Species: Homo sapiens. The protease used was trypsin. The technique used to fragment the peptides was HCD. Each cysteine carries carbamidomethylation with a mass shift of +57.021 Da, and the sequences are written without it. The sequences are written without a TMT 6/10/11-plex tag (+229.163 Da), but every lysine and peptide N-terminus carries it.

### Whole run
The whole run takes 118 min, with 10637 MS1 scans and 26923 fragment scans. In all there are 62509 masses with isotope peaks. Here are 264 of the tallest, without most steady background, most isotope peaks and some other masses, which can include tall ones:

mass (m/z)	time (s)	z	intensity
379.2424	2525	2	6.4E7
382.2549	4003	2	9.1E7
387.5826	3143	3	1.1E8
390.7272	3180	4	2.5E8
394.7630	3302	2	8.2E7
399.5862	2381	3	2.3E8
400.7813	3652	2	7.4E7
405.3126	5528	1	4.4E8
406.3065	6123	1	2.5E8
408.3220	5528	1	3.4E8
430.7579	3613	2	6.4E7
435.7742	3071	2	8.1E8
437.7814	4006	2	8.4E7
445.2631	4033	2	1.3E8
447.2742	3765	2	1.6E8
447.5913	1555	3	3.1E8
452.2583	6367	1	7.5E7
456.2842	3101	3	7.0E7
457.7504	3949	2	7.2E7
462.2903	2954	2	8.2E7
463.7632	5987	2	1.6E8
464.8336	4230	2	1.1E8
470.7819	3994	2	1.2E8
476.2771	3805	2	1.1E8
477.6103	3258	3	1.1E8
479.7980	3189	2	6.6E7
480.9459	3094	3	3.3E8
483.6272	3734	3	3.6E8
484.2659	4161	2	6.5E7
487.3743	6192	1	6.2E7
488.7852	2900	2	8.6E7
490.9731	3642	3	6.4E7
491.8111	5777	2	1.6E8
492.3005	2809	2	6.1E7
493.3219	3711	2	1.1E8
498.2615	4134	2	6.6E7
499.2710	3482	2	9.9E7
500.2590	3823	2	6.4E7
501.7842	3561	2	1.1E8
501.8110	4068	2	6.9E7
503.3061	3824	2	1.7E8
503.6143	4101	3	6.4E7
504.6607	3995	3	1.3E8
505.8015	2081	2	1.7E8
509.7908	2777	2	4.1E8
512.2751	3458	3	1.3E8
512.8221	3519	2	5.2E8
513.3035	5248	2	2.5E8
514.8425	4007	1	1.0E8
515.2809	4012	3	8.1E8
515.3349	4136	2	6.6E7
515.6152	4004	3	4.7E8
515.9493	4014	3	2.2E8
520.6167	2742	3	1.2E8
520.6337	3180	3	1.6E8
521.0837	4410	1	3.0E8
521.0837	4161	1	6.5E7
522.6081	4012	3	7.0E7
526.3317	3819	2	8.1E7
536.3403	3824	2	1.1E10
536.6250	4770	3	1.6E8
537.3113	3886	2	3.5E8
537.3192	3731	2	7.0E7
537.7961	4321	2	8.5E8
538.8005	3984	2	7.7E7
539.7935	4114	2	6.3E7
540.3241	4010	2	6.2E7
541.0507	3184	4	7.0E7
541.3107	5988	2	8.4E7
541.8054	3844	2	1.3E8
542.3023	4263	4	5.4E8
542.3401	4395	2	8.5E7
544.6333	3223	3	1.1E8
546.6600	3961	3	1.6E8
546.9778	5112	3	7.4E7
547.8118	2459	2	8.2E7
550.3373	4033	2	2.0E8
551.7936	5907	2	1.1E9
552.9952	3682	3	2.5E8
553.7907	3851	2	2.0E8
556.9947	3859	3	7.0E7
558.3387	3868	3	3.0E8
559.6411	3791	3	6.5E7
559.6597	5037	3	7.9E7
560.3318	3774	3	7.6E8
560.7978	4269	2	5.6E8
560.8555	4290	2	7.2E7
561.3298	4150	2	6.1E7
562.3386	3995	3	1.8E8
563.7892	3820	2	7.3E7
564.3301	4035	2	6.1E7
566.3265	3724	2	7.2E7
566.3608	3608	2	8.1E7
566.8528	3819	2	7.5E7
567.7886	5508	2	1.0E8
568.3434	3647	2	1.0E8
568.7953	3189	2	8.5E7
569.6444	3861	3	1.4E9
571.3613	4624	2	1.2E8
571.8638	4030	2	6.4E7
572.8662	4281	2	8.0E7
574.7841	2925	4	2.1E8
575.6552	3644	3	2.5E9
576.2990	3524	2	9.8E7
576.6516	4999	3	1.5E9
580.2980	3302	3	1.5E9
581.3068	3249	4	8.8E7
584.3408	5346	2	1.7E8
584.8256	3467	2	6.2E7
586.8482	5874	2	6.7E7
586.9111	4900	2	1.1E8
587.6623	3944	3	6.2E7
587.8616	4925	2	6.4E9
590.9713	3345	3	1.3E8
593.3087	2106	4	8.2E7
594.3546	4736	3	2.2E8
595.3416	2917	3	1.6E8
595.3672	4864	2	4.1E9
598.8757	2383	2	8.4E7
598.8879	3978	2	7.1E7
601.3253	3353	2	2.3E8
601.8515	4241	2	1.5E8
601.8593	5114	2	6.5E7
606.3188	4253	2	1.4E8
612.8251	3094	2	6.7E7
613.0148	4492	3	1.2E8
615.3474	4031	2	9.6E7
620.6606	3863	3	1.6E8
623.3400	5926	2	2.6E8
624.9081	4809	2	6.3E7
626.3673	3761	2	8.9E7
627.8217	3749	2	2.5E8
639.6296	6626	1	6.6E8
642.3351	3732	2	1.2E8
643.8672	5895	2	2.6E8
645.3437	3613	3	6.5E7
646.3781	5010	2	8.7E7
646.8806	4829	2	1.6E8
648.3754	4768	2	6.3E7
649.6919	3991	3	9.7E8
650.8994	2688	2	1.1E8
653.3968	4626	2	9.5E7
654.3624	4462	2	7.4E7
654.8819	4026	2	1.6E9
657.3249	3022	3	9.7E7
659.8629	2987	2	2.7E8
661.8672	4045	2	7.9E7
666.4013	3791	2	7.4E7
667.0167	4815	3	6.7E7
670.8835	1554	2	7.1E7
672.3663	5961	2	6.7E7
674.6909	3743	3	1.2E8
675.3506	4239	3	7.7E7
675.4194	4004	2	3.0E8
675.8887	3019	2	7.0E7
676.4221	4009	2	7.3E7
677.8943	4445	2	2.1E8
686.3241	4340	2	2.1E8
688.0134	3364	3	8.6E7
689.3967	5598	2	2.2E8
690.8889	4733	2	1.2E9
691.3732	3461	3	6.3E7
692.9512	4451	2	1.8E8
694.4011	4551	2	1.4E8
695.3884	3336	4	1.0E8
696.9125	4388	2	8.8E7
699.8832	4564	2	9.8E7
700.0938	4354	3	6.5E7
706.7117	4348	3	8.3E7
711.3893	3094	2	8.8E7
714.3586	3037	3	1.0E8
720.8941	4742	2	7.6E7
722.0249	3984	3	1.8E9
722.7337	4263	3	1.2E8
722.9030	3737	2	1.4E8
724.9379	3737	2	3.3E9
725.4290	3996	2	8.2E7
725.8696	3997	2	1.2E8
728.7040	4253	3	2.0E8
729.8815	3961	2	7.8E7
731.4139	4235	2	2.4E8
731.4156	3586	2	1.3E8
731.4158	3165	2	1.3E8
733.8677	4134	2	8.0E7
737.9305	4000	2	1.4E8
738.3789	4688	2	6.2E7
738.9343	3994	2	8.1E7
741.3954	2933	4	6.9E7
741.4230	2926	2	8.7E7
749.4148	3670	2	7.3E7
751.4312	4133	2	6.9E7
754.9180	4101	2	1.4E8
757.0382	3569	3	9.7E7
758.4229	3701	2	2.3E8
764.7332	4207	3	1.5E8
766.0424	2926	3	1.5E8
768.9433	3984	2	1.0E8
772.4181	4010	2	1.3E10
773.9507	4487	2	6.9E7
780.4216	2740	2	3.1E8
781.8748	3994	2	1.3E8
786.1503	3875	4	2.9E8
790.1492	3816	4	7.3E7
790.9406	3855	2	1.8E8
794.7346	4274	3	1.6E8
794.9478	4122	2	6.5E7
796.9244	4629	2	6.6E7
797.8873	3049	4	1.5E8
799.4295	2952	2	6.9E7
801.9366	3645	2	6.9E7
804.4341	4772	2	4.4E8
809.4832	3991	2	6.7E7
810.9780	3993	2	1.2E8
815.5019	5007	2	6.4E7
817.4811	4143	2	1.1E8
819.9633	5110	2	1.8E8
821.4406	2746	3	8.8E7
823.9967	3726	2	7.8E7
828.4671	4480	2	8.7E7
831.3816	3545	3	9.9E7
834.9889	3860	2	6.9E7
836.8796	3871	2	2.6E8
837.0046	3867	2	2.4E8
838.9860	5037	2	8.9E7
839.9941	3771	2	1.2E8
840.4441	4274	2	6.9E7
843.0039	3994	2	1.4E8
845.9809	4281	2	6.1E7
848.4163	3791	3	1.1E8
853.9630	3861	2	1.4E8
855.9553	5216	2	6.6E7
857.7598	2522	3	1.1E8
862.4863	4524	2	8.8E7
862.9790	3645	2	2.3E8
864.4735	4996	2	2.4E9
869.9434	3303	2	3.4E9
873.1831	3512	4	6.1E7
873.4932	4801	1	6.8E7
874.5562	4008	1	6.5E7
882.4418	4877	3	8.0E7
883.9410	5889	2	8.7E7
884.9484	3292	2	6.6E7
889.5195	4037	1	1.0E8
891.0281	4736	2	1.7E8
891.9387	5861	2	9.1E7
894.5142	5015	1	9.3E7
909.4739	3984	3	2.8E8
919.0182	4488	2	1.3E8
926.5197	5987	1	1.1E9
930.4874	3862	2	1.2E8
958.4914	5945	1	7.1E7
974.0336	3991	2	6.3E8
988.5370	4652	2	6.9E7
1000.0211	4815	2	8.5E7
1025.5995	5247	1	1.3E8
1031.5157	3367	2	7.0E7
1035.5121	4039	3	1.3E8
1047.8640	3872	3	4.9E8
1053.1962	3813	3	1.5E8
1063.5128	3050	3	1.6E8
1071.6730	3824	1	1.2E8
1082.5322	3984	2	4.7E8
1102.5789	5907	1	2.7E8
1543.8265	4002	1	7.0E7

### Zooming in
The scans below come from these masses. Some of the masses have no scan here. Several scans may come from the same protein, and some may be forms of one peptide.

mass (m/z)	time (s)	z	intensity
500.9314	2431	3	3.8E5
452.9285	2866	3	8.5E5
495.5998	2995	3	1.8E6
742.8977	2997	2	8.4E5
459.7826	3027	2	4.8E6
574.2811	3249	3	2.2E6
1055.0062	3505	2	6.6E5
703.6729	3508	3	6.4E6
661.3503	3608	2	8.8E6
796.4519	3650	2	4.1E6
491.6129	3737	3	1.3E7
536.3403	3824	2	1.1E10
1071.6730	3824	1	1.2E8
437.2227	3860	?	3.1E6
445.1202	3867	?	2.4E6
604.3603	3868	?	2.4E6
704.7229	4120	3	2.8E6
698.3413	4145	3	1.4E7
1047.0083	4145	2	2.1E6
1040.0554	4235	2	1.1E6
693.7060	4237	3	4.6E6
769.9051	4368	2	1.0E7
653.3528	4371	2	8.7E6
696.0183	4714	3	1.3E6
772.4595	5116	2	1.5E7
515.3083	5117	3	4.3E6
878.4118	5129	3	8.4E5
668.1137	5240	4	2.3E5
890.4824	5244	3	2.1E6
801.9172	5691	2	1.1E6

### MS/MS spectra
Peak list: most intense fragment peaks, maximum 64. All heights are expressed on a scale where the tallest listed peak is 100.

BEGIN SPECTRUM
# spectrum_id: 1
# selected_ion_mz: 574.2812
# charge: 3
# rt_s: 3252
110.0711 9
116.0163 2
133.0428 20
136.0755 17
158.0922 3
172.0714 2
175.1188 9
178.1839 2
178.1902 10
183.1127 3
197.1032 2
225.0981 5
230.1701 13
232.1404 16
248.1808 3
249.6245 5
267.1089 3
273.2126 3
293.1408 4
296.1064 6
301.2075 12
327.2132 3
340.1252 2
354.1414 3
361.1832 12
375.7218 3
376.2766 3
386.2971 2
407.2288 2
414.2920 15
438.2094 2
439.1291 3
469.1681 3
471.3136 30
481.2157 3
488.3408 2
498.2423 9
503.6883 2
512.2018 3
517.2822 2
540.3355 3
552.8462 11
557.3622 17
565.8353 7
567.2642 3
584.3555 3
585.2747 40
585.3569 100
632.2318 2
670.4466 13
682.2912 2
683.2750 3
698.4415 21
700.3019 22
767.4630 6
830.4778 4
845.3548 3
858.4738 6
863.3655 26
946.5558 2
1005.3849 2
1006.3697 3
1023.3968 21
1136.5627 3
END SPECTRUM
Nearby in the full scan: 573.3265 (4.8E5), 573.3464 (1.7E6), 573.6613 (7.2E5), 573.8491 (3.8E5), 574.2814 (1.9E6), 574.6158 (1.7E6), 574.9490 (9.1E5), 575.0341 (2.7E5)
Hits: {"ALGNICYDSHEGR": "99%"}
Protein: Rap1 GTPase-GDP dissociation stimulator 1 (RAP1GDS1, P52306)
Peaks accounted for: imm. H (110.0711), imm. C(cam) (133.0428), imm. Y (136.0755), y1-NH3 (158.0922), internal GN (172.0714), y1 (175.1188), internal SH-CO (197.1032), internal SH (225.0981), tag ion (230.1701), y2 (232.1404), y4++ (249.6245), internal HE (267.1089), a1 (273.2126), y5++ (293.1408), b1 (301.2075), internal DSH (340.1252), internal SHE (354.1414), y3 (361.1832), a2 (386.2971), b2 (414.2920), internal CYD (439.1291), internal DSHE (469.1681), b3 (471.3136), y4-NH3 (481.2157), y4 (498.2423), y8-NH3++ (503.6883), y8++ (512.2018), a4 (557.3622), y5-H2O (567.2642), y5 (585.2747), b4 (585.3569), a5 (670.4466), y6-H2O (682.2912), y6-NH3 (683.2750), b5 (698.4415), y6 (700.3019), a6 (830.4778), y7-H2O (845.3548), b6 (858.4738), y7 (863.3655), y8-H2O (1005.3849), y8-NH3 (1006.3697), y8 (1023.3968), b8 (1136.5627)

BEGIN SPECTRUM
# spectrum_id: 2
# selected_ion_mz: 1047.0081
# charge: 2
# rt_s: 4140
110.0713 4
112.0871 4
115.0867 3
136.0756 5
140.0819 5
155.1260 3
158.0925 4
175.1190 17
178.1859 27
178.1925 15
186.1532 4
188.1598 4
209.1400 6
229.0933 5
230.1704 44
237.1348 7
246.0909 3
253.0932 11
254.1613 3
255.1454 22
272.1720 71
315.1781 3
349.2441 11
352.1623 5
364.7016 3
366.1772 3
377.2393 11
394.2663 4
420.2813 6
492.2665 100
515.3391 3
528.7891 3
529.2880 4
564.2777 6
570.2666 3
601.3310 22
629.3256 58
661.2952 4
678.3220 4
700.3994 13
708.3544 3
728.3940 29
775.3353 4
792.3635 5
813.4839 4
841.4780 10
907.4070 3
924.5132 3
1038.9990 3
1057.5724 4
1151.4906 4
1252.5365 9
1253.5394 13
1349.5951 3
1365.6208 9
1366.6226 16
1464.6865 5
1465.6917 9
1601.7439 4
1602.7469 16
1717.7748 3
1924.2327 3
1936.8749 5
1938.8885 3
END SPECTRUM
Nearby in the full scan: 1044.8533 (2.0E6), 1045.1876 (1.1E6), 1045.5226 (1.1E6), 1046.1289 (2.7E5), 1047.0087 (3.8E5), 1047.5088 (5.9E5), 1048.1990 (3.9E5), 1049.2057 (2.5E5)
Hits: {"FDHVITNMNNNYEPR": "99%"}
Protein: Complement C1q subcomponent subunit B (C1QB, P02746)
Peaks accounted for: imm. H (110.0713), imm. R-NH3 (112.0871), imm. Y (136.0756), y1-NH3 (158.0925), y1 (175.1190), internal HV-CO (209.1400), internal NN (229.0933), tag ion (230.1704), internal HV (237.1348), internal NM (246.0909), internal DH (253.0932), y2-H2O (254.1613), y2-NH3 (255.1454), y2 (272.1720), a1 (349.2441), internal DHV (352.1623), b1 (377.2393), b2 (492.2665), b7++ (528.7891), b7++ isotope (529.2880), y4 (564.2777), a3 (601.3310), b3 (629.3256), y5-NH3 (661.2952), y5 (678.3220), a4 (700.3994), b10++ (708.3544), b4 (728.3940), y6-NH3 (775.3353), y6 (792.3635), a5 (813.4839), b5 (841.4780), b6-H2O (924.5132), y9 (1151.4906), y10 (1252.5365), y10 isotope (1253.5394), y11 (1365.6208), y12 (1464.6865), y13 (1601.7439)

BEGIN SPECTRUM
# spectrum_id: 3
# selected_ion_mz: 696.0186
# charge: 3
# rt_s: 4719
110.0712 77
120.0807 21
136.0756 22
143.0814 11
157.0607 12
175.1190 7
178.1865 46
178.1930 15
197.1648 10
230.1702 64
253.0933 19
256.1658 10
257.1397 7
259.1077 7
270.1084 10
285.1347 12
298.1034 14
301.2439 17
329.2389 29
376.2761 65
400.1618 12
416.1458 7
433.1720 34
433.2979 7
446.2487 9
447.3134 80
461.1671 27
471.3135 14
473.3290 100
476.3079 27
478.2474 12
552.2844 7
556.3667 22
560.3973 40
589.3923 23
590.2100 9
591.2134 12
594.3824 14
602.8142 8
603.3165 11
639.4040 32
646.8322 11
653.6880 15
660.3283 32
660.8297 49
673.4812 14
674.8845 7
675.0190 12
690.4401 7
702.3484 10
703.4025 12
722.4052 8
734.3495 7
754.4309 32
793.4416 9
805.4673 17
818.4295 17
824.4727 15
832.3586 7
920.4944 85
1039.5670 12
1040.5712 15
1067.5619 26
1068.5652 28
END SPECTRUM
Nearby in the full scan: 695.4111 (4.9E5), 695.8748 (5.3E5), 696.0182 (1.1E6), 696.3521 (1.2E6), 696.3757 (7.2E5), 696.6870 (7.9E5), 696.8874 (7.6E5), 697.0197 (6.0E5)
Hits: {"VFITDDFHDM(ox)M(ox)PK": "99%"}
Protein: Endoplasmin (HSP90B1, P14625)
Peaks accounted for: imm. H (110.0712), imm. F (120.0807), tag ion (230.1702), a1 (301.2439), b1 (329.2389), y1 (376.2761), internal DFH (400.1618), y2 (473.3290), b2 (476.3079), y3-CH4SO (556.3667), b3 (589.3923), b8++ (602.8142), b8++ isotope (603.3165), b9++ (660.3283), b9++ isotope (660.8297), b4 (690.4401), y4-CH4SO (703.4025), b5 (805.4673), y5-CH4SO (818.4295), b6 (920.4944), a7 (1039.5670), a7 isotope (1040.5712), b7 (1067.5619), b7 isotope (1068.5652)

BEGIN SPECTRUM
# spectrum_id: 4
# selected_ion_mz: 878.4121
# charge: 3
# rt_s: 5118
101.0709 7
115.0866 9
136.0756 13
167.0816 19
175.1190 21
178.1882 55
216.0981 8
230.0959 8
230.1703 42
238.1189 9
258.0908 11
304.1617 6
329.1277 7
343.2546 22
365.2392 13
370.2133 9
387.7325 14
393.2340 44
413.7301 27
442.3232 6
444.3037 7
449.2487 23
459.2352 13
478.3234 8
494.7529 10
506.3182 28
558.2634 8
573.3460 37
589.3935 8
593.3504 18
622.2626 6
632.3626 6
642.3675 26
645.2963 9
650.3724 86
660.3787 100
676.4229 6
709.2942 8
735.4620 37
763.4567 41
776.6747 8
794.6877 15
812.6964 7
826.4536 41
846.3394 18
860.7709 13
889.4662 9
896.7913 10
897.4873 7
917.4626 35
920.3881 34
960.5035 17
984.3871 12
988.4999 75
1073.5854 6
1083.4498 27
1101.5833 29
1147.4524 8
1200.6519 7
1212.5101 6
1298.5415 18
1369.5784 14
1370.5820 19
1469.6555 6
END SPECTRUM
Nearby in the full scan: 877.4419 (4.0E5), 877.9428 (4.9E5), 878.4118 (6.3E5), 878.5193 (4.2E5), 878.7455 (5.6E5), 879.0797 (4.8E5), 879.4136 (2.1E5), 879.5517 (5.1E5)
Hits: {"LTESPCALVASQYGW(diox)SGNM(ox)ER": "90%"}
Protein: Endoplasmin (HSP90B1, P14625)
Peaks accounted for: imm. Q (101.0709), imm. Y (136.0756), y1 (175.1190), tag ion (230.1703), y2 (304.1617), internal PCA (329.1277), b1 (343.2546), b2 (444.3037), y5-CH4SO (558.2634), b3 (573.3460), y5 (622.2626), b4-H2O (642.3675), y6-CH4SO (645.2963), b4 (660.3787), y6 (709.2942), a6 (889.4662), b6 (917.4626), y8-CH4SO (920.3881), a7 (960.5035), y8 (984.3871), b7 (988.4999), a8 (1073.5854), y9-CH4SO (1083.4498), b8 (1101.5833), y9 (1147.4524), b9 (1200.6519), y11-CH4SO (1298.5415), y12-CH4SO (1369.5784), y12-CH4SO isotope (1370.5820)

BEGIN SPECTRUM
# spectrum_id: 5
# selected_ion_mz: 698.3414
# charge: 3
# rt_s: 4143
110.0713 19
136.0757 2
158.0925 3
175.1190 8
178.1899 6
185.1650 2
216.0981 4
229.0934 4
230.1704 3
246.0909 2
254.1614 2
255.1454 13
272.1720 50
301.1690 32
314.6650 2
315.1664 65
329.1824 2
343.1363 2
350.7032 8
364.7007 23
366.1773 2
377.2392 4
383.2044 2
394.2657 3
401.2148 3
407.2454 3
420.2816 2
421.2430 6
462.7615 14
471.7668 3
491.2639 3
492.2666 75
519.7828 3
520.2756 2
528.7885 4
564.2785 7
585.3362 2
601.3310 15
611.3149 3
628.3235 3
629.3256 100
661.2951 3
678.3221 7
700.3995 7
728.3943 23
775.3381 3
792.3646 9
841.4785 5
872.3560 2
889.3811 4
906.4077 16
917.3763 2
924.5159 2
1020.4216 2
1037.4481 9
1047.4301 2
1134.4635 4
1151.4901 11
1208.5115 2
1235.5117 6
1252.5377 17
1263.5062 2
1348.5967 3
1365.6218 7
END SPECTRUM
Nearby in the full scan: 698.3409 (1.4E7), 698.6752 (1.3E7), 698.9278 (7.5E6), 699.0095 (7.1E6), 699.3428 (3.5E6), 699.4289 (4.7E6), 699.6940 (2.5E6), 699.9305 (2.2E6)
The same neutral mass as scan 2, in a different charge state and at about the same time. Shared peaks include scan 2's y1, y2, y4, y5, y6, y9, y10 and y11.
Hits: {"FDHVITNMNNNYEPR": "99%"}
Protein: Complement C1q subcomponent subunit B (C1QB, P02746)
Peaks accounted for: imm. H (110.0713), imm. Y (136.0757), y1-NH3 (158.0925), y1 (175.1190), internal TN (216.0981), internal NN (229.0934), tag ion (230.1704), internal NM (246.0909), y2-H2O (254.1614), y2-NH3 (255.1454), y2 (272.1720), b3++ (315.1664), internal ITN (329.1824), internal NNN (343.1363), b4++ (364.7007), b1 (377.2392), y3-H2O (383.2044), y3 (401.2148), b5++ (421.2430), b6-H2O++ (462.7615), b6++ (471.7668), b2 (492.2666), b7-H2O++ (519.7828), b7-NH3++ (520.2756), b7++ (528.7885), y4 (564.2785), a3 (601.3310), b3-H2O (611.3149), b3 (629.3256), y5-NH3 (661.2951), y5 (678.3221), a4 (700.3995), b4 (728.3943), y6-NH3 (775.3381), y6 (792.3646), b5 (841.4785), y7-NH3 (889.3811), y7 (906.4077), b6-H2O (924.5159), y8-NH3 (1020.4216), y8 (1037.4481), y9-NH3 (1134.4635), y9 (1151.4901), y10-NH3 (1235.5117), y10 (1252.5377), y11-NH3 (1348.5967), y11 (1365.6218)

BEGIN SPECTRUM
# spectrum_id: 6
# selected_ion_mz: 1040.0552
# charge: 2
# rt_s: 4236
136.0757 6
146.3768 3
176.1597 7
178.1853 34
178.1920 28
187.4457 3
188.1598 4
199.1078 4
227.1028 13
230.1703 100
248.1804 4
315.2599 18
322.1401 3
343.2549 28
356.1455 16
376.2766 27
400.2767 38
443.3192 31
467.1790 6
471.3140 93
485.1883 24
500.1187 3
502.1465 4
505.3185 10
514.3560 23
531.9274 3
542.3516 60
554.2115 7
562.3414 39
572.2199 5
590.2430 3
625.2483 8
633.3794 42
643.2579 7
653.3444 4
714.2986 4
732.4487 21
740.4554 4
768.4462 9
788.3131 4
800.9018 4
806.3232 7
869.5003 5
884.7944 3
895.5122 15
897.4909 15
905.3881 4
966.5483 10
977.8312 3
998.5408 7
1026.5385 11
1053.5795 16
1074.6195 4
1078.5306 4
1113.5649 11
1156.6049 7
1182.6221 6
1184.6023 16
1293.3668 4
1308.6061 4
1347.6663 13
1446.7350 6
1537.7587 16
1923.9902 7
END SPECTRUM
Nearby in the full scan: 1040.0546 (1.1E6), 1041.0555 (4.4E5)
Hits: {"LGAAPEEESAYVAGEK": "99%"}
Protein: NSFL1 cofactor p47 (NSFL1C, Q9UNZ2)
Peaks accounted for: imm. Y (136.0757), internal PE-CO (199.1078), internal PE (227.1028), tag ion (230.1703), a1 (315.2599), internal SAY (322.1401), b1 (343.2549), internal PEE (356.1455), y1 (376.2766), b2 (400.2767), a3 (443.3192), b3 (471.3140), internal PEEE (485.1883), y2 (505.3185), a4 (514.3560), b4 (542.3516), y3 (562.3414), internal PEEES (572.2199), y4 (633.3794), internal PEEESA (643.2579), y5 (732.4487), a6 (740.4554), b6 (768.4462), a7 (869.5003), y6 (895.5122), b7 (897.4909), y7 (966.5483), a8 (998.5408), b8 (1026.5385), y8 (1053.5795), b9 (1113.5649), a10 (1156.6049), y9 (1182.6221), b10 (1184.6023), b11 (1347.6663), b12 (1446.7350), y12 (1537.7587)

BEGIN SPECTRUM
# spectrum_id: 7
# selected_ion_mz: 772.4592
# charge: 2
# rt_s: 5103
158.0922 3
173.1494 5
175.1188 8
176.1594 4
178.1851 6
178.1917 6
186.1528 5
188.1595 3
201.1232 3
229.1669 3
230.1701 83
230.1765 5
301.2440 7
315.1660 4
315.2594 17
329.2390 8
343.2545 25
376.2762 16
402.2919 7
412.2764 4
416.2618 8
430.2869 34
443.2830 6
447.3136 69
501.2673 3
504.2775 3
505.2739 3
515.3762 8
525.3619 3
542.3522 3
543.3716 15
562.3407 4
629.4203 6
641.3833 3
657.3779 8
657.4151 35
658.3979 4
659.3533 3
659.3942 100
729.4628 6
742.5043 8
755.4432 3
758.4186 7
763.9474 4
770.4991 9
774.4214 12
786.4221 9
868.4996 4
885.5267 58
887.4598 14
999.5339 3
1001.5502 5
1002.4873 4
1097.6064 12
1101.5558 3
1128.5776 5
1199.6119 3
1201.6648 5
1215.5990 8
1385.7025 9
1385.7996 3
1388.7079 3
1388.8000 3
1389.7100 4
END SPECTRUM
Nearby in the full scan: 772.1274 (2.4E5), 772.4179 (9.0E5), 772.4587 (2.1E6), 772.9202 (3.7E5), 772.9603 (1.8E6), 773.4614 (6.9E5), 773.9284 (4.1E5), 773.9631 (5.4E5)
Hits: {"LSLNIDPDAK": "99%"}
Protein: Endoplasmin (HSP90B1, P14625)
Peaks accounted for: internal SL (201.1232), tag ion (230.1701), internal SLN (315.1660), a1 (315.2594), b1 (343.2545), y1 (376.2762), a2 (402.2919), b2-H2O (412.2764), b2 (430.2869), y2 (447.3136), a3 (515.3762), b3-H2O (525.3619), b3 (543.3716), y3 (562.3407), a4 (629.4203), y4-H2O (641.3833), b4 (657.4151), y4 (659.3942), a5 (742.5043), prec-NH3++ (763.9474), b5 (770.4991), y5 (774.4214), b6-NH3 (868.4996), b6 (885.5267), y7 (1001.5502), b8 (1097.6064), y9 (1201.6648)
Probably mixed in: VNVDEVGGEALGR, 2+, precursor 772.42. Ions: y1 (175.1188), y4 (416.2618), b2 (443.2830), b3 (542.3522), b4 (657.3779), y7 (659.3533), y8 (758.4186), b5 (786.4221), y9 (887.4598), b8 (999.5339), y10 (1002.4873), y11 (1101.5558), b9 (1128.5776), b10 (1199.6119), y12 (1215.5990)

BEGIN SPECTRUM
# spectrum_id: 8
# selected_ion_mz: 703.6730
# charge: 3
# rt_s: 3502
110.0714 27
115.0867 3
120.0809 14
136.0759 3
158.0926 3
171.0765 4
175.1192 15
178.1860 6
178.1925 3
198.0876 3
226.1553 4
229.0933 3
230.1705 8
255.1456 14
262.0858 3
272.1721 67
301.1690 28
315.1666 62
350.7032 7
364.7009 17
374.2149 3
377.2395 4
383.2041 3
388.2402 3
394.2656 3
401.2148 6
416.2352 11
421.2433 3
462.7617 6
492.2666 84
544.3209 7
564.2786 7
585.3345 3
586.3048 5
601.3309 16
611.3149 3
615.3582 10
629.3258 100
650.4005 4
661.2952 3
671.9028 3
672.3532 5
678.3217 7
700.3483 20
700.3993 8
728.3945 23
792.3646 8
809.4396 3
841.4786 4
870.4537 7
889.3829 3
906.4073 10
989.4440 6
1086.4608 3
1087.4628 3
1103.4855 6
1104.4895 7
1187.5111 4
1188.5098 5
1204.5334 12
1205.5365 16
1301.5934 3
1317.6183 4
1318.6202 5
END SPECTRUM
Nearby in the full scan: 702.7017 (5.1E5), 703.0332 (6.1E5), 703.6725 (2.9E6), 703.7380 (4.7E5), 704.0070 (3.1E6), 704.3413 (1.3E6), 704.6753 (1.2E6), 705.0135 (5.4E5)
Against scan 5, the neutral mass is about 15.99 Da heavier. The peaks in common include that scan's b5++, y1, y2, y3, y4, y5, y6 and y7.
Hits: {"FDHVITNM(ox)NNNYEPR": "99%"}
Protein: Complement C1q subcomponent subunit B (C1QB, P02746)
Peaks accounted for: imm. H (110.0714), imm. F (120.0809), imm. Y (136.0759), y1-NH3 (158.0926), y1 (175.1192), internal NN (229.0933), tag ion (230.1705), y2-NH3 (255.1456), internal NM(ox) (262.0858), y2 (272.1721), b3++ (315.1666), b4++ (364.7009), b1 (377.2395), y3-H2O (383.2041), y3 (401.2148), b5++ (421.2433), b6-H2O++ (462.7617), b2 (492.2666), y4 (564.2786), a3 (601.3309), b3-H2O (611.3149), b3 (629.3258), y5-NH3 (661.2952), y5 (678.3217), a4 (700.3993), b4 (728.3945), y6 (792.3646), b5 (841.4786), y7-NH3 (889.3829), y7 (906.4073), y8-CH4SO (989.4440), y9-CH4SO (1103.4855), y9-CH4SO isotope (1104.4895), y10-CH4SO (1204.5334), y10-CH4SO isotope (1205.5365), y11-CH4SO (1317.6183), y11-CH4SO isotope (1318.6202)

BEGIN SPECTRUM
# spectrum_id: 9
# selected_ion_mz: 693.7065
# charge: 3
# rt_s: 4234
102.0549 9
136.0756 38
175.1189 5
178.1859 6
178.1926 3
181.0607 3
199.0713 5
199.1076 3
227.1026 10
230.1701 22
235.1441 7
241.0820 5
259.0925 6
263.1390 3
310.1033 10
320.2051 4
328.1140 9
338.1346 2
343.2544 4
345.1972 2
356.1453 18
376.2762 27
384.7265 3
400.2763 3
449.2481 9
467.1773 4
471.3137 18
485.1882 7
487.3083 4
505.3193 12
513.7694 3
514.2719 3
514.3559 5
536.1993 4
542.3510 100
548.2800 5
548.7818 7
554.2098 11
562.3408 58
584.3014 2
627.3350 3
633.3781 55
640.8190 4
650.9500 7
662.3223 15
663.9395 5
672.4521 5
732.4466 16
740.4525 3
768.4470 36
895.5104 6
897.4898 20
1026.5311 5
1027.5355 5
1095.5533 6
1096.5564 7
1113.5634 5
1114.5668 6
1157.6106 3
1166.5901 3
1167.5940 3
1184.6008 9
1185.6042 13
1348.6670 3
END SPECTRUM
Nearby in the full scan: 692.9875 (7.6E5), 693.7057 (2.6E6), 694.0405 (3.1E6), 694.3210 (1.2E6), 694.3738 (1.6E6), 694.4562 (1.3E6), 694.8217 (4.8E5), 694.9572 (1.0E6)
The same neutral mass as scan 6, at another charge and at about the same time. Recurring here: scan 6's b9, b10, y1, y2, y3, y4, y5 and y6.
Hits: {"LGAAPEEESAYVAGEK": "99%"}
Protein: NSFL1 cofactor p47 (NSFL1C, Q9UNZ2)
Peaks accounted for: imm. E (102.0549), imm. Y (136.0756), internal PE-CO (199.1076), internal PE (227.1026), tag ion (230.1701), internal YV-CO (235.1441), internal EE-H2O (241.0820), internal EE (259.0925), internal YV (263.1390), internal PEE-H2O (338.1346), b1 (343.2544), internal PEE (356.1453), y1 (376.2762), b2 (400.2763), b3 (471.3137), internal PEEE (485.1882), y2-H2O (487.3083), y2 (505.3193), a4 (514.3559), b4 (542.3510), y3 (562.3408), y4 (633.3781), y5 (732.4466), a6 (740.4525), b6 (768.4470), y6 (895.5104), b7 (897.4898), b8 (1026.5311), b8 isotope (1027.5355), b9-H2O (1095.5533), b9-H2O isotope (1096.5564), b9 (1113.5634), b9 isotope (1114.5668), b10-H2O (1166.5901), b10-H2O isotope (1167.5940), b10 (1184.6008), b10 isotope (1185.6042)

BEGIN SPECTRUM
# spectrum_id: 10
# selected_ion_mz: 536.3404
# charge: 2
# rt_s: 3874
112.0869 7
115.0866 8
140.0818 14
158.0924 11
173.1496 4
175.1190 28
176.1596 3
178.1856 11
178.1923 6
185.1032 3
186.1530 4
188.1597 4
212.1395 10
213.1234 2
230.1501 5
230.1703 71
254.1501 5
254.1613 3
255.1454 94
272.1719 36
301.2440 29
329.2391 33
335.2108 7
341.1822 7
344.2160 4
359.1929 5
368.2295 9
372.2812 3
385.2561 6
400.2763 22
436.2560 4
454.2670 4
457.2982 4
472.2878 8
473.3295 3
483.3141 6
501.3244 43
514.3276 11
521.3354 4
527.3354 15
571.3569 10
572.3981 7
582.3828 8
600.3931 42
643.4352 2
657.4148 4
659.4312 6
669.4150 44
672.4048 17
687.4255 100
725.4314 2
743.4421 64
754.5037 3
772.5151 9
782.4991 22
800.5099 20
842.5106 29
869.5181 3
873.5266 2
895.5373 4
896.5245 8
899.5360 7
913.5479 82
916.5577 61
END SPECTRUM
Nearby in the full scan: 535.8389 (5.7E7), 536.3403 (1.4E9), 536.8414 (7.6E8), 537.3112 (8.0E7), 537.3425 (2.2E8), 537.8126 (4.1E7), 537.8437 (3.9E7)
Hits: {"VATVSLPR": "99%"}
Protein: Trypsin (P00761, Sus scrofa), a common contaminant
Peaks accounted for: imm. R-NH3 (112.0869), y1-NH3 (158.0924), y1 (175.1190), tag ion (230.1703), y2-H2O (254.1613), y2-NH3 (255.1454), y2 (272.1719), a1 (301.2440), b1 (329.2391), internal ATVS (359.1929), y3-NH3 (368.2295), a2 (372.2812), y3 (385.2561), b2 (400.2763), y4 (472.2878), a3 (473.3295), b3-H2O (483.3141), b3 (501.3244), prec-H2O++ (527.3354), y5 (571.3569), a4 (572.3981), b4-H2O (582.3828), b4 (600.3931), a5 (659.4312), b5-H2O (669.4150), y6 (672.4048), b5 (687.4255), y7-H2O (725.4314), y7 (743.4421), a6 (772.5151), b6-H2O (782.4991), b6 (800.5099)

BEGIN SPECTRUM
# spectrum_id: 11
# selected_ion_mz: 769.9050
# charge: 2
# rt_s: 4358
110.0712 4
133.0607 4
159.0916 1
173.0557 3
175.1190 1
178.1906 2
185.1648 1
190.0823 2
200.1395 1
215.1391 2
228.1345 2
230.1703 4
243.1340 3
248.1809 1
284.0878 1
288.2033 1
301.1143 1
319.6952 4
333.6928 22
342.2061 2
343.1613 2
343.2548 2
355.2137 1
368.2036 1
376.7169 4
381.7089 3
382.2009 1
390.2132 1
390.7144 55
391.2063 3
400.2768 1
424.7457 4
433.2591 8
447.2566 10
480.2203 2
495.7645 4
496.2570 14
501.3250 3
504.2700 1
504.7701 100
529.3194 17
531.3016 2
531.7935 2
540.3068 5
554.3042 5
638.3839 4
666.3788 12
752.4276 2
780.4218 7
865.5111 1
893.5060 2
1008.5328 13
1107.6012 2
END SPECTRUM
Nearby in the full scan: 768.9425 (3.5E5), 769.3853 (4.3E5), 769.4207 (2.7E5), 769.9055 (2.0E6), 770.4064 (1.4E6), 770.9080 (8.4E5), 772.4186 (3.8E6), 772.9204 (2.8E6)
Hits: {"LGEHNIDVLEGN": "99%"}
Protein: Trypsin (P00761, Sus scrofa), a common contaminant
Peaks accounted for: imm. H (110.0712), y1 (133.0607), y2-NH3 (173.0557), y2 (190.0823), internal NI-CO (200.1395), internal LE-CO (215.1391), internal NI (228.1345), tag ion (230.1703), internal LE (243.1340), y3-H2O (301.1143), internal NID (343.1613), b1 (343.2548), b2 (400.2768), b6++ (447.2566), internal HNID (480.2203), b7-H2O++ (495.7645), b7-NH3++ (496.2570), a3 (501.3250), b7++ (504.7701), b3 (529.3194), b8++ (554.3042), a4 (638.3839), b4 (666.3788), a5 (752.4276), b5 (780.4218), a6 (865.5111), b6 (893.5060), b7 (1008.5328), b8 (1107.6012)

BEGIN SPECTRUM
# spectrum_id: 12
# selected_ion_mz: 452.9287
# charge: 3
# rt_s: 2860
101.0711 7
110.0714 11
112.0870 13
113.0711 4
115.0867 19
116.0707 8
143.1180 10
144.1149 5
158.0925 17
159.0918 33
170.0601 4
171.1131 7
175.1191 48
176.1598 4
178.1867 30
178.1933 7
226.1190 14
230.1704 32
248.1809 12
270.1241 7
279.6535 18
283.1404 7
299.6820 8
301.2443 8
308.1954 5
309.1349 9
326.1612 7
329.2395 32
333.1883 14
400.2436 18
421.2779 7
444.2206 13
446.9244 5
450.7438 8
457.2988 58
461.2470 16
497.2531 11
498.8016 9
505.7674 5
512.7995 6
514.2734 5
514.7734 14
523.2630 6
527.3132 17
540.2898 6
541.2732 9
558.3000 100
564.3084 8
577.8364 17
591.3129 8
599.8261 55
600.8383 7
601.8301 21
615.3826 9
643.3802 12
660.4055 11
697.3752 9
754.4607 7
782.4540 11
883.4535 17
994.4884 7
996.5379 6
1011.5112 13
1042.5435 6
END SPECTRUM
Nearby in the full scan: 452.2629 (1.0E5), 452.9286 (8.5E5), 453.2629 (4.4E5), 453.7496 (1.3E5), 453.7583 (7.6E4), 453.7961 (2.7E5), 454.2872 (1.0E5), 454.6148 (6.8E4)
Hits: {"VQWRPQGTR": "99%"}
Protein: Neural cell adhesion molecule L1 (L1CAM, P32004)
Peaks accounted for: imm. Q (101.0711), imm. R-NH3 (112.0870), y1-NH3 (158.0925), imm. W (159.0918), y1 (175.1191), internal PQ (226.1190), tag ion (230.1704), y5++ (279.6535), internal PQG (283.1404), a1 (301.2443), b1 (329.2395), y3 (333.1883), b4++ (400.2436), y4-NH3 (444.2206), prec-H2O+++ (446.9244), y7++ (450.7438), b2 (457.2988), y4 (461.2470), y8-H2O++ (505.7674), b6++ (512.7995), y8++ (514.7734), y5-H2O (540.2898), y5-NH3 (541.2732), y5 (558.3000), a3 (615.3826), b3 (643.3802), y6-NH3 (697.3752), b4-NH3 (782.4540), y7-NH3 (883.4535), y8-NH3 (1011.5112)

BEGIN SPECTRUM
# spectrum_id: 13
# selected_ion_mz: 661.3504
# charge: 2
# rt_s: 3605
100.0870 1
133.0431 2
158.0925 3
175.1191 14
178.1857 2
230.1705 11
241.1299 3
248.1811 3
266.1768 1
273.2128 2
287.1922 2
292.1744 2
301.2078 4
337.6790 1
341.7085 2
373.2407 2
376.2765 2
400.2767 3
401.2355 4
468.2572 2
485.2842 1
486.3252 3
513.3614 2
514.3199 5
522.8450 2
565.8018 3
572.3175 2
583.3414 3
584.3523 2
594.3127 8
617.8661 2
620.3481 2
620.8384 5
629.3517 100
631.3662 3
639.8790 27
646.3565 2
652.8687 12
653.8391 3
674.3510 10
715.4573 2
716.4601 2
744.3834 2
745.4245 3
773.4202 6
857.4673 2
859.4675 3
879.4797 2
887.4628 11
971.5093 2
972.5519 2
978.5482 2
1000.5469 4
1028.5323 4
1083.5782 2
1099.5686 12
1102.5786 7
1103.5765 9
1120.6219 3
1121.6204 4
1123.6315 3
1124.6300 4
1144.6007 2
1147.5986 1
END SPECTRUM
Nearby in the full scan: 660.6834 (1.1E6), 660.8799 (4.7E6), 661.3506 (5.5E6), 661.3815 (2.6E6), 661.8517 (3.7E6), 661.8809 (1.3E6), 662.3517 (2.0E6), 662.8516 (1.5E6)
Hits: {"GNLCVNLM(ox)R": "99%"}
Protein: Complement C1q subcomponent subunit B (C1QB, P02746)
Peaks accounted for: imm. C(cam) (133.0431), y1-NH3 (158.0925), y1 (175.1191), tag ion (230.1705), b1 (287.1922), a2 (373.2407), b2 (401.2355), y4-CH4SO (485.2842), a3 (486.3252), b3 (514.3199), y5-CH4SO (584.3523), prec-CH4SO++ (629.3517), a4 (646.3565), b4 (674.3510), y6-CH4SO (744.3834), a5 (745.4245), b5 (773.4202), y7-CH4SO (857.4673), a6 (859.4675), b6 (887.4628), y8-CH4SO (971.5093), a7 (972.5519), b7 (1000.5469), b8-CH4SO (1083.5782)

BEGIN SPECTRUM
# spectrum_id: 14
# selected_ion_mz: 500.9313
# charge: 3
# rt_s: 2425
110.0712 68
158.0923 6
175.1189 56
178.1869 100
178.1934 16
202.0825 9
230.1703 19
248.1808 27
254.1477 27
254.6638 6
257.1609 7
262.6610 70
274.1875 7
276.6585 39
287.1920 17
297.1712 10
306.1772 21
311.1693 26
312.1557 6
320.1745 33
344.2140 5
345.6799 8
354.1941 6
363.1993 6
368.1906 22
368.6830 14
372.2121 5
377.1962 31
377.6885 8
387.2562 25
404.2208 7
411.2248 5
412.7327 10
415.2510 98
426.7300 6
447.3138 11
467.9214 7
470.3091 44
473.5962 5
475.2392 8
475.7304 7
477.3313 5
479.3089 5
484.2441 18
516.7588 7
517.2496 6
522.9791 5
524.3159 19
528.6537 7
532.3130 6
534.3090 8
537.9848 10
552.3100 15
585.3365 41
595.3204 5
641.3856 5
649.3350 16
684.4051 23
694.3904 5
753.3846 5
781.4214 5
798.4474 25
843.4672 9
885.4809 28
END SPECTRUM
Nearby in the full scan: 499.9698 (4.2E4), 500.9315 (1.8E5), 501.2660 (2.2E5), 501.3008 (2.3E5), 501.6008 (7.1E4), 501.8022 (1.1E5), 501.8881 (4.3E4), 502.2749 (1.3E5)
Hits: {"GQHSNVDM(ox)LVR": "99%"}
Protein: 4'-phosphopantetheine phosphatase (PANK4, Q9NVE7)
Peaks accounted for: imm. H (110.0712), y1-NH3 (158.0923), y1 (175.1189), internal SN (202.0825), tag ion (230.1703), y2-NH3 (257.1609), y2 (274.1875), b3++ (276.6585), b1 (287.1920), b4-H2O++ (311.1693), b4++ (320.1745), b5-H2O++ (368.1906), b5-NH3++ (368.6830), b5++ (377.1962), a2 (387.2562), b2 (415.2510), b6++ (426.7300), y4-CH4SO (470.3091), y8++ (475.2392), b7-NH3++ (475.7304), b7++ (484.2441), a3 (524.3159), y4 (534.3090), b3 (552.3100), y5-CH4SO (585.3365), y5 (649.3350), y6-CH4SO (684.4051), b5 (753.3846), y7-CH4SO (798.4474), y8-CH4SO (885.4809)

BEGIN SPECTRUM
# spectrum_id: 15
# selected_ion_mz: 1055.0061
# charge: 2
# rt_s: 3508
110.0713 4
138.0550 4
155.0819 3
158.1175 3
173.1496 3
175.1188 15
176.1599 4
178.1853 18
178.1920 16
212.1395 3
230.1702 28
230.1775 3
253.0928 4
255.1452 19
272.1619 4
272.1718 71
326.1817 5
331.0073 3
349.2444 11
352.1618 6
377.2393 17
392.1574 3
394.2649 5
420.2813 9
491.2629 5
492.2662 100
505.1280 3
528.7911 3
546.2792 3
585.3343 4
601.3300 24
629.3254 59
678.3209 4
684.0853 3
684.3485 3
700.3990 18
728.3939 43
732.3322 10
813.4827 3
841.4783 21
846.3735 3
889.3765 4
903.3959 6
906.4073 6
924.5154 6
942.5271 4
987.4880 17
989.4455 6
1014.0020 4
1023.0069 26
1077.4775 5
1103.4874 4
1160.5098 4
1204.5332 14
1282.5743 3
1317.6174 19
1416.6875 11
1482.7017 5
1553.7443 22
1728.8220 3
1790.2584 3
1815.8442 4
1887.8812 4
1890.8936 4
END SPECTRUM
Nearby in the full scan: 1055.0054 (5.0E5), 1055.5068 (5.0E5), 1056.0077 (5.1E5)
Same neutral mass as scan 8, in a different charge state and at about the same time. The peaks in common include that scan's b2, b3, b4, b5, y1, y2, y5 and y7.
Hits: {"FDHVITNM(ox)NNNYEPR": "99%"}
Protein: Complement C1q subcomponent subunit B (C1QB, P02746)
Peaks accounted for: imm. H (110.0713), y1 (175.1188), tag ion (230.1702), internal DH (253.0928), y2-NH3 (255.1452), y2 (272.1718), a1 (349.2444), internal DHV (352.1618), b1 (377.2393), internal NNY (392.1574), b2 (492.2662), b7++ (528.7911), a3 (601.3300), b3 (629.3254), y5 (678.3209), a4 (700.3990), b4 (728.3939), y12-NH3++ (732.3322), a5 (813.4827), b5 (841.4783), y7-NH3 (889.3765), y7 (906.4073), b6-H2O (924.5154), b6 (942.5271), y8-CH4SO (989.4455), prec-CH4SO++ (1023.0069), y9-CH4SO (1103.4874), y10-CH4SO (1204.5332), y11-CH4SO (1317.6174), y12-CH4SO (1416.6875), y13-CH4SO (1553.7443)

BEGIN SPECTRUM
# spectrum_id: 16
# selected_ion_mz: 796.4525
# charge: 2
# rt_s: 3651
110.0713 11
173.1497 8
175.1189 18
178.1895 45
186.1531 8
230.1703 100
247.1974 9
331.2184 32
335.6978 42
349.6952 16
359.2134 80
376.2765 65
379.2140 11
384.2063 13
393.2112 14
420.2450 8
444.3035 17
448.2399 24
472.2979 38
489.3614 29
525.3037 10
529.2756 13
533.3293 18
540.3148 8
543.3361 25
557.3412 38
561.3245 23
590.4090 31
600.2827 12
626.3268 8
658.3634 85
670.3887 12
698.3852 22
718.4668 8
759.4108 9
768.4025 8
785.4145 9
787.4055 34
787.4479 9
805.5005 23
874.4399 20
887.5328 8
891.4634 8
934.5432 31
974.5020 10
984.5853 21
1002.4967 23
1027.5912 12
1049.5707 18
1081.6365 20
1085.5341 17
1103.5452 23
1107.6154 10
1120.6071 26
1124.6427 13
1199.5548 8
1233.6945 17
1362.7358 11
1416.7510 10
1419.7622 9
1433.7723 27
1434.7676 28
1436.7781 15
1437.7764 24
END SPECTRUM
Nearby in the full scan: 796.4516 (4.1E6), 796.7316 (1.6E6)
Hits: {"ELADESQTLK": "99%"}
Protein: NSFL1 cofactor p47 (NSFL1C, Q9UNZ2)
Peaks accounted for: tag ion (230.1703), a1 (331.2184), b1 (359.2134), y1 (376.2765), a2 (444.3035), b2 (472.2979), y2 (489.3614), b3 (543.3361), y3 (590.4090), b4 (658.3634), y4 (718.4668), a5 (759.4108), b5 (787.4055), prec-H2O++ (787.4479), y5 (805.5005), b6 (874.4399), y6 (934.5432), a7 (974.5020), b7 (1002.4967), y7 (1049.5707), b8-H2O (1085.5341), b8 (1103.5452), y8 (1120.6071), y9 (1233.6945)

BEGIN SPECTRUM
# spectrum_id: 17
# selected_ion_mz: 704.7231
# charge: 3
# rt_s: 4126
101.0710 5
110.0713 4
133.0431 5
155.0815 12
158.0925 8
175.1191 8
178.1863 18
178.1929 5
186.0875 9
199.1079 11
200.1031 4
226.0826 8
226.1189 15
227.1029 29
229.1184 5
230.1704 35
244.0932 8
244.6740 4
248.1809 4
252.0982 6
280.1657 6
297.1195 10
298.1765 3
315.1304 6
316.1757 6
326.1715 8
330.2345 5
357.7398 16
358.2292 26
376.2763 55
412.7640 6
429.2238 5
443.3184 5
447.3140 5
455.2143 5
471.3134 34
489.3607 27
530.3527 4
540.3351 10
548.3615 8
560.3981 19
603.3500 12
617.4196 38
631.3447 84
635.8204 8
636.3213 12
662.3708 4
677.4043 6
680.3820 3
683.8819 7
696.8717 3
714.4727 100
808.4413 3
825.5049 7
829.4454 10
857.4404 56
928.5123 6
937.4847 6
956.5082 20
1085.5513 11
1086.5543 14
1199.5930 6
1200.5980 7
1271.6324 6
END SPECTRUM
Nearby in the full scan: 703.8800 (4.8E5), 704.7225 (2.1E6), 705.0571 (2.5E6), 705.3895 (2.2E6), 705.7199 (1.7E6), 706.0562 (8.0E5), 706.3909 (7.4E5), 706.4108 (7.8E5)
Hits: {"QICPEVENAQPGALK": "99%"}
Protein: Medium-chain acyl-CoA ligase ACSF2, mitochondrial (ACSF2, Q96CM8)
Peaks accounted for: imm. Q (101.0710), imm. C(cam) (133.0431), internal PG (155.0815), internal NA-CO (158.0925), internal NA (186.0875), internal PE-CO (199.1079), internal AQ (200.1031), internal EN-H2O (226.0826), internal QP (226.1189), internal PE (227.1029), internal EV (229.1184), tag ion (230.1704), internal EN (244.0932), internal ENA-H2O (297.1195), internal ENA (315.1304), internal PEV (326.1715), a1 (330.2345), y5++ (357.7398), b1 (358.2292), y1 (376.2763), a2 (443.3184), internal PEVE (455.2143), b2 (471.3134), y2 (489.3607), y3 (560.3981), a3 (603.3500), y4 (617.4196), b3 (631.3447), y11-H2O++ (683.8819), y5 (714.4727), y6-NH3 (825.5049), a5 (829.4454), b5 (857.4404), a6 (928.5123), b6 (956.5082), b7 (1085.5513), b7 isotope (1086.5543), b8 (1199.5930), b8 isotope (1200.5980)
Probably mixed in: TFTTQETITNAETAK, 3+, precursor 705.39. Ions: y2 (447.3140), y3 (548.3615), y4 (677.4043), b4 (680.3820), b5 (808.4413), b6 (937.4847)

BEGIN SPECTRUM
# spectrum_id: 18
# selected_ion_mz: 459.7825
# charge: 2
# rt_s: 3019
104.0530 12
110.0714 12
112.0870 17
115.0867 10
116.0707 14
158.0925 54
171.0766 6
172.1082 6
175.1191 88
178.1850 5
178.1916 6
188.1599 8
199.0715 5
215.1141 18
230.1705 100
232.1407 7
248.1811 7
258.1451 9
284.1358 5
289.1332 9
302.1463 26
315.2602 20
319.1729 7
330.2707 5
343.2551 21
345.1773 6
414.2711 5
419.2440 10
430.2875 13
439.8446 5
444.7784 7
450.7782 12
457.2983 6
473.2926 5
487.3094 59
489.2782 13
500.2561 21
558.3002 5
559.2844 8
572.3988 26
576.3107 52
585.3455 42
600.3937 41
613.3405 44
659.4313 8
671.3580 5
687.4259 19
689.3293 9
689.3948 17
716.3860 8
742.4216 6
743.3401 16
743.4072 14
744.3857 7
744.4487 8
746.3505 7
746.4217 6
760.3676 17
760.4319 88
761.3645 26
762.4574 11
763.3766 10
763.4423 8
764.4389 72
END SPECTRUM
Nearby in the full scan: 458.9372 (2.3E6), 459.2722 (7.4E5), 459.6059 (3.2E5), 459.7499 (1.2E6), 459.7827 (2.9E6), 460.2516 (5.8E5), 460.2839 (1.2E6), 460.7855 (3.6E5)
Hits: {"ISGLSGR": "95%"}
Protein: Myosin light chain kinase, smooth muscle (MYLK, Q15746) (or a close relative)
Peaks accounted for: imm. R-NH3 (112.0870), y1-NH3 (158.0925), y1 (175.1191), y2-NH3 (215.1141), tag ion (230.1705), y2 (232.1407), internal SGL (258.1451), y3-NH3 (302.1463), a1 (315.2602), y3 (319.1729), b1 (343.2551), internal SGLS (345.1773), b2 (430.2875), prec-H2O++ (450.7782), b3 (487.3094), y5 (489.2782), y6-H2O (558.3002), y6-NH3 (559.2844), a4 (572.3988), y6 (576.3107), b4 (600.3937), a5 (659.4313), b5 (687.4259), b6 (744.4487)

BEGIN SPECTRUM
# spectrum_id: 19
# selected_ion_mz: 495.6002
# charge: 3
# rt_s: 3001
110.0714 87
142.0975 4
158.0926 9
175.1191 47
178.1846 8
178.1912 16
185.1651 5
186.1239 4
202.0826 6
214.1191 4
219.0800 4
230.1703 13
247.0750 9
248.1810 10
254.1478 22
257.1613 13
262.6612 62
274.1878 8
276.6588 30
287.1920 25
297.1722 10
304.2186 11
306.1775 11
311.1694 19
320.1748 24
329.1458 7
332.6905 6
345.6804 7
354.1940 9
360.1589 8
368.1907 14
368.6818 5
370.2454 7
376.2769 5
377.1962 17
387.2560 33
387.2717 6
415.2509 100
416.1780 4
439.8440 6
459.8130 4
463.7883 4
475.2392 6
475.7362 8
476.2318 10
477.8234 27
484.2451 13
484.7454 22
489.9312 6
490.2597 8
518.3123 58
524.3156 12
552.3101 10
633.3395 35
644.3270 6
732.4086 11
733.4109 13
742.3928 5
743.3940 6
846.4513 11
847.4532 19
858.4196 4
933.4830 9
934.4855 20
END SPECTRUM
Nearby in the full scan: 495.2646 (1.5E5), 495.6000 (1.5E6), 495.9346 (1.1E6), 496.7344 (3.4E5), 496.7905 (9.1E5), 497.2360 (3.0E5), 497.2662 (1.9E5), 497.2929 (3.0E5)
Compared with scan 14, the neutral mass is about 15.99 Da lighter. The peaks in common include scan 14's b2, b3, b3++, b4++, b5++, b7++, y1 and y2. Shifted by that mass: scan 14's y4 to 518.3123, y5 to 633.3395.
Hits: {"GQHSNVDMLVR": "99%"}
Protein: 4'-phosphopantetheine phosphatase (PANK4, Q9NVE7)
Peaks accounted for: imm. H (110.0714), y1-NH3 (158.0926), y1 (175.1191), internal NV-CO (186.1239), internal SN (202.0826), internal NV (214.1191), internal DM-CO (219.0800), tag ion (230.1703), internal DM (247.0750), y2-NH3 (257.1613), y2 (274.1878), b3++ (276.6588), b1 (287.1920), b4-H2O++ (311.1694), b4++ (320.1748), internal NVD (329.1458), internal DML (360.1589), b5-H2O++ (368.1907), b5-NH3++ (368.6818), y3-NH3 (370.2454), b5++ (377.1962), a2 (387.2560), y3 (387.2717), b2 (415.2509), internal SNVD (416.1780), b7-H2O++ (475.2392), b7++ (484.2451), y4 (518.3123), a3 (524.3156), b3 (552.3101), y5 (633.3395), y6 (732.4086), y7 (846.4513), y8 (933.4830)

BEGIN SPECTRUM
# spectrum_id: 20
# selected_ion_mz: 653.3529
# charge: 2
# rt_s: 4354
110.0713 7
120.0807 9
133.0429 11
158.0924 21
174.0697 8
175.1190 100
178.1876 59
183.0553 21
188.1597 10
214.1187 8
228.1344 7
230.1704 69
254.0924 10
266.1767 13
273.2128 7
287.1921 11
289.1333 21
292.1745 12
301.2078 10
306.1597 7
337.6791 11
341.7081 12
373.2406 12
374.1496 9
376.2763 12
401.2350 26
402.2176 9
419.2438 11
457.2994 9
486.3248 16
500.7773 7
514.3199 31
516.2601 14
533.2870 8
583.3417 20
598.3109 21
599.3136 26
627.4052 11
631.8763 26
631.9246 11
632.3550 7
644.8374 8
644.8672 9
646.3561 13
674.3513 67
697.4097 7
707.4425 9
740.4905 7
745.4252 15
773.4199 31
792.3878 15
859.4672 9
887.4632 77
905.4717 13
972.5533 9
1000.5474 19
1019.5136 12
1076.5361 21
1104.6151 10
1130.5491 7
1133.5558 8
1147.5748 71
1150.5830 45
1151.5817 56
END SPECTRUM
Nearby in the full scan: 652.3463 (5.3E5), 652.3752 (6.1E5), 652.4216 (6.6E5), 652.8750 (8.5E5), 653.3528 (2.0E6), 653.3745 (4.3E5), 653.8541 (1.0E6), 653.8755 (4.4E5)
Relative to scan 13, this peptide measures about 16.00 Da lighter. Shared peaks include scan 13's b1, b2, b3, b4, b5, b6, b7 and y1.
Hits: {"GNLCVNLMR": "99%"}
Protein: Complement C1q subcomponent subunit B (C1QB, P02746)
Peaks accounted for: imm. C(cam) (133.0429), y1-NH3 (158.0924), y1 (175.1190), internal VN (214.1187), internal NL (228.1344), tag ion (230.1704), b1 (287.1921), y2-NH3 (289.1333), y2 (306.1597), a2 (373.2406), internal CVN (374.1496), b2 (401.2350), y3-NH3 (402.2176), y3 (419.2438), a3 (486.3248), b3 (514.3199), y4-NH3 (516.2601), y4 (533.2870), y5 (632.3550), prec-NH3++ (644.8374), a4 (646.3561), b4 (674.3513), a5 (745.4252), b5 (773.4199), y6 (792.3878), a6 (859.4672), b6 (887.4632), y7 (905.4717), a7 (972.5533), b7 (1000.5474), y8 (1019.5136)

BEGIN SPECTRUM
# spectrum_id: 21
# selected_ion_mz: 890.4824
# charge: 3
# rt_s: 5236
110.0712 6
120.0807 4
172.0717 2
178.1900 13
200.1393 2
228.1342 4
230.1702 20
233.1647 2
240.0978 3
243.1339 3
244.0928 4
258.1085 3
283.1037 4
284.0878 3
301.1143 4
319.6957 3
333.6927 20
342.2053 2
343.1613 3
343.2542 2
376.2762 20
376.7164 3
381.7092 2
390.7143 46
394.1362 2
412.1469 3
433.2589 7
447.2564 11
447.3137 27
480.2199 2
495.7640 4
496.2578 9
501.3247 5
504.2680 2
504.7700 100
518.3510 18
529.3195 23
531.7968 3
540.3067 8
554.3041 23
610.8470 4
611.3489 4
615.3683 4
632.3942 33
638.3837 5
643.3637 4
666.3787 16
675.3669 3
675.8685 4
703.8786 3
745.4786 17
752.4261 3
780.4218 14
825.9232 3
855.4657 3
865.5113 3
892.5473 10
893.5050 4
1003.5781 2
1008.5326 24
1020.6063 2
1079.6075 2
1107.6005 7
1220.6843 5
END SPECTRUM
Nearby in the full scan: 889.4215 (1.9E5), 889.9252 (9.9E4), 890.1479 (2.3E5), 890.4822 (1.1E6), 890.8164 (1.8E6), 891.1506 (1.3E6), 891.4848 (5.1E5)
Against scan 11, this peptide measures about 1130.63 Da heavier. The peaks in common include that scan's b4, b5, b6, b6++, b7, b7++, b8 and b8++.
Hits: {"LGEHNIDVLEGNEQFINAAK": "99%"}
Protein: Trypsin (P00761, Sus scrofa), a common contaminant
Peaks accounted for: imm. H (110.0712), imm. F (120.0807), internal GN (172.0717), internal NI-CO (200.1393), internal NI (228.1342), tag ion (230.1702), internal EQ-H2O (240.0978), internal LE (243.1339), internal NE (244.0928), internal EQ (258.1085), internal EGN-H2O (283.1037), internal EGN (301.1143), b4++ (333.6927), internal VLE (342.2053), internal NID (343.1613), b1 (343.2542), y1 (376.2762), b5-H2O++ (381.7092), b5++ (390.7143), b6++ (447.2564), y2 (447.3137), internal HNID (480.2199), b7-H2O++ (495.7640), b7-NH3++ (496.2578), a3 (501.3247), b7++ (504.7700), y3 (518.3510), b3 (529.3195), b8++ (554.3041), b9++ (610.8470), b9++ isotope (611.3489), y4-NH3 (615.3683), y4 (632.3942), a4 (638.3837), b4 (666.3787), b10++ (675.3669), b10++ isotope (675.8685), b11++ (703.8786), y5 (745.4786), a5 (752.4261), b5 (780.4218), a6 (865.5113), y6 (892.5473), b6 (893.5050), y7-NH3 (1003.5781), b7 (1008.5326), y7 (1020.6063), a8 (1079.6075), b8 (1107.6005), b9 (1220.6843)

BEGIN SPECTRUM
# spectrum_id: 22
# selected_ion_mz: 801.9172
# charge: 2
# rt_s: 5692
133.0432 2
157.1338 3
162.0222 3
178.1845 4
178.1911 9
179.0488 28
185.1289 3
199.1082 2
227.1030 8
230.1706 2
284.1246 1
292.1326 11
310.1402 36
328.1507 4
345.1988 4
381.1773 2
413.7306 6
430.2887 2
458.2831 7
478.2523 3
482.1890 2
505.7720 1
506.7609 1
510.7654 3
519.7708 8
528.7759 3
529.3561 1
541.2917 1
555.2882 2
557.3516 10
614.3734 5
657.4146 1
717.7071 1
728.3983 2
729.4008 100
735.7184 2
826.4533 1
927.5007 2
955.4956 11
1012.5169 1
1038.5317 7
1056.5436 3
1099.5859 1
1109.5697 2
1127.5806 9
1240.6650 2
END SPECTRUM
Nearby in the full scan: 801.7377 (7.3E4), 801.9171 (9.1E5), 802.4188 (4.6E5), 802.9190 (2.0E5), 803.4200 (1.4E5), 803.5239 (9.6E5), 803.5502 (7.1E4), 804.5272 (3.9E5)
Hits: {"DIVGDPETALALC": "99%"}
Protein: Isoform 2C2A of Collagen alpha-2(VI) chain (COL6A2, P12110-2)
Peaks accounted for: imm. C(cam) (133.0432), internal AL-CO (157.1338), y1 (179.0488), internal AL (185.1289), internal PE-CO (199.1082), internal PE (227.1030), tag ion (230.1706), y2 (292.1326), internal PET-H2O (310.1402), internal PET (328.1507), b1 (345.1988), a2 (430.2887), b2 (458.2831), a3 (529.3561), b3 (557.3516), b4 (614.3734), b5 (729.4008), b6 (826.4533), a7 (927.5007), b7 (955.4956), b8-H2O (1038.5317), b8 (1056.5436), a9 (1099.5859), b9-H2O (1109.5697), b9 (1127.5806), b10 (1240.6650)

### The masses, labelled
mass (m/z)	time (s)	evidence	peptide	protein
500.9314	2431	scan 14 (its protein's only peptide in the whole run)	GQHSNVDM(ox)LVR	PANK4 (rests on one peptide)
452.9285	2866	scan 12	VQWRPQGTR	L1CAM
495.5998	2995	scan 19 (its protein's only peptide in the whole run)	GQHSNVDMLVR	PANK4 (rests on one peptide)
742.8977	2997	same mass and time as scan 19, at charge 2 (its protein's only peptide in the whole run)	GQHSNVDMLVR	PANK4 (rests on one peptide)
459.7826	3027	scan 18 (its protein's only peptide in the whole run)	ISGLSGR	MYLK (or a close relative) (rests on one peptide)
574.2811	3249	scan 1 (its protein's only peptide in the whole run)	ALGNICYDSHEGR	RAP1GDS1 (rests on one peptide)
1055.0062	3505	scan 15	FDHVITNM(ox)NNNYEPR	C1QB
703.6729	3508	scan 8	FDHVITNM(ox)NNNYEPR	C1QB
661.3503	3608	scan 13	GNLCVNLM(ox)R	C1QB
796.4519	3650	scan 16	ELADESQTLK	NSFL1C
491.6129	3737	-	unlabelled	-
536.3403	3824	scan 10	VATVSLPR	Trypsin (P00761) of Sus scrofa, a contaminant
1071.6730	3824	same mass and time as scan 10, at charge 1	VATVSLPR	Trypsin (P00761) of Sus scrofa, a contaminant
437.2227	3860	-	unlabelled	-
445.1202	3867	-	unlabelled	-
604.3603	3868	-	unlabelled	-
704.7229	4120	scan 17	QICPEVENAQPGALK	ACSF2
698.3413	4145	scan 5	FDHVITNMNNNYEPR	C1QB
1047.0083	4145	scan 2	FDHVITNMNNNYEPR	C1QB
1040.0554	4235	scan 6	LGAAPEEESAYVAGEK	NSFL1C
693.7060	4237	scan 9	LGAAPEEESAYVAGEK	NSFL1C
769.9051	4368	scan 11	LGEHNIDVLEGN	Trypsin (P00761) of Sus scrofa, a contaminant
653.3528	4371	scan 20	GNLCVNLMR	C1QB
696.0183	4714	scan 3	VFITDDFHDM(ox)M(ox)PK	HSP90B1
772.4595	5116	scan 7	LSLNIDPDAK	HSP90B1
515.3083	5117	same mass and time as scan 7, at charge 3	LSLNIDPDAK	HSP90B1
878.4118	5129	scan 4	LTESPCALVASQYGW(diox)SGNM(ox)ER	HSP90B1
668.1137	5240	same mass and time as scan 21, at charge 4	LGEHNIDVLEGNEQFINAAK	Trypsin (P00761) of Sus scrofa, a contaminant
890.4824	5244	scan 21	LGEHNIDVLEGNEQFINAAK	Trypsin (P00761) of Sus scrofa, a contaminant
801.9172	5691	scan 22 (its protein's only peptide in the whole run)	DIVGDPETALALC	COL6A2 (rests on one peptide)

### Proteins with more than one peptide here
- Scans 2, 5, 8, 13, 15 and 20: 2 peptides of Complement C1q subcomponent subunit B (C1QB, P02746). These scans cover residues 142-156 and 178-186 of its 253 residues.
- Scans 3, 4 and 7: 3 peptides of Endoplasmin (HSP90B1, P14625). These scans cover residues 416-428, 640-660 and 745-754 of its 803 residues.
- Scans 6, 9 and 16: 2 peptides of NSFL1 cofactor p47 (NSFL1C, Q9UNZ2). These scans cover residues 157-172 and 347-356 of its 370 residues.
- Scans 10, 11 and 21: 3 peptides of Trypsin (P00761, Sus scrofa), a common contaminant. These scans cover residues 58-77 and 108-115 of its 231 residues.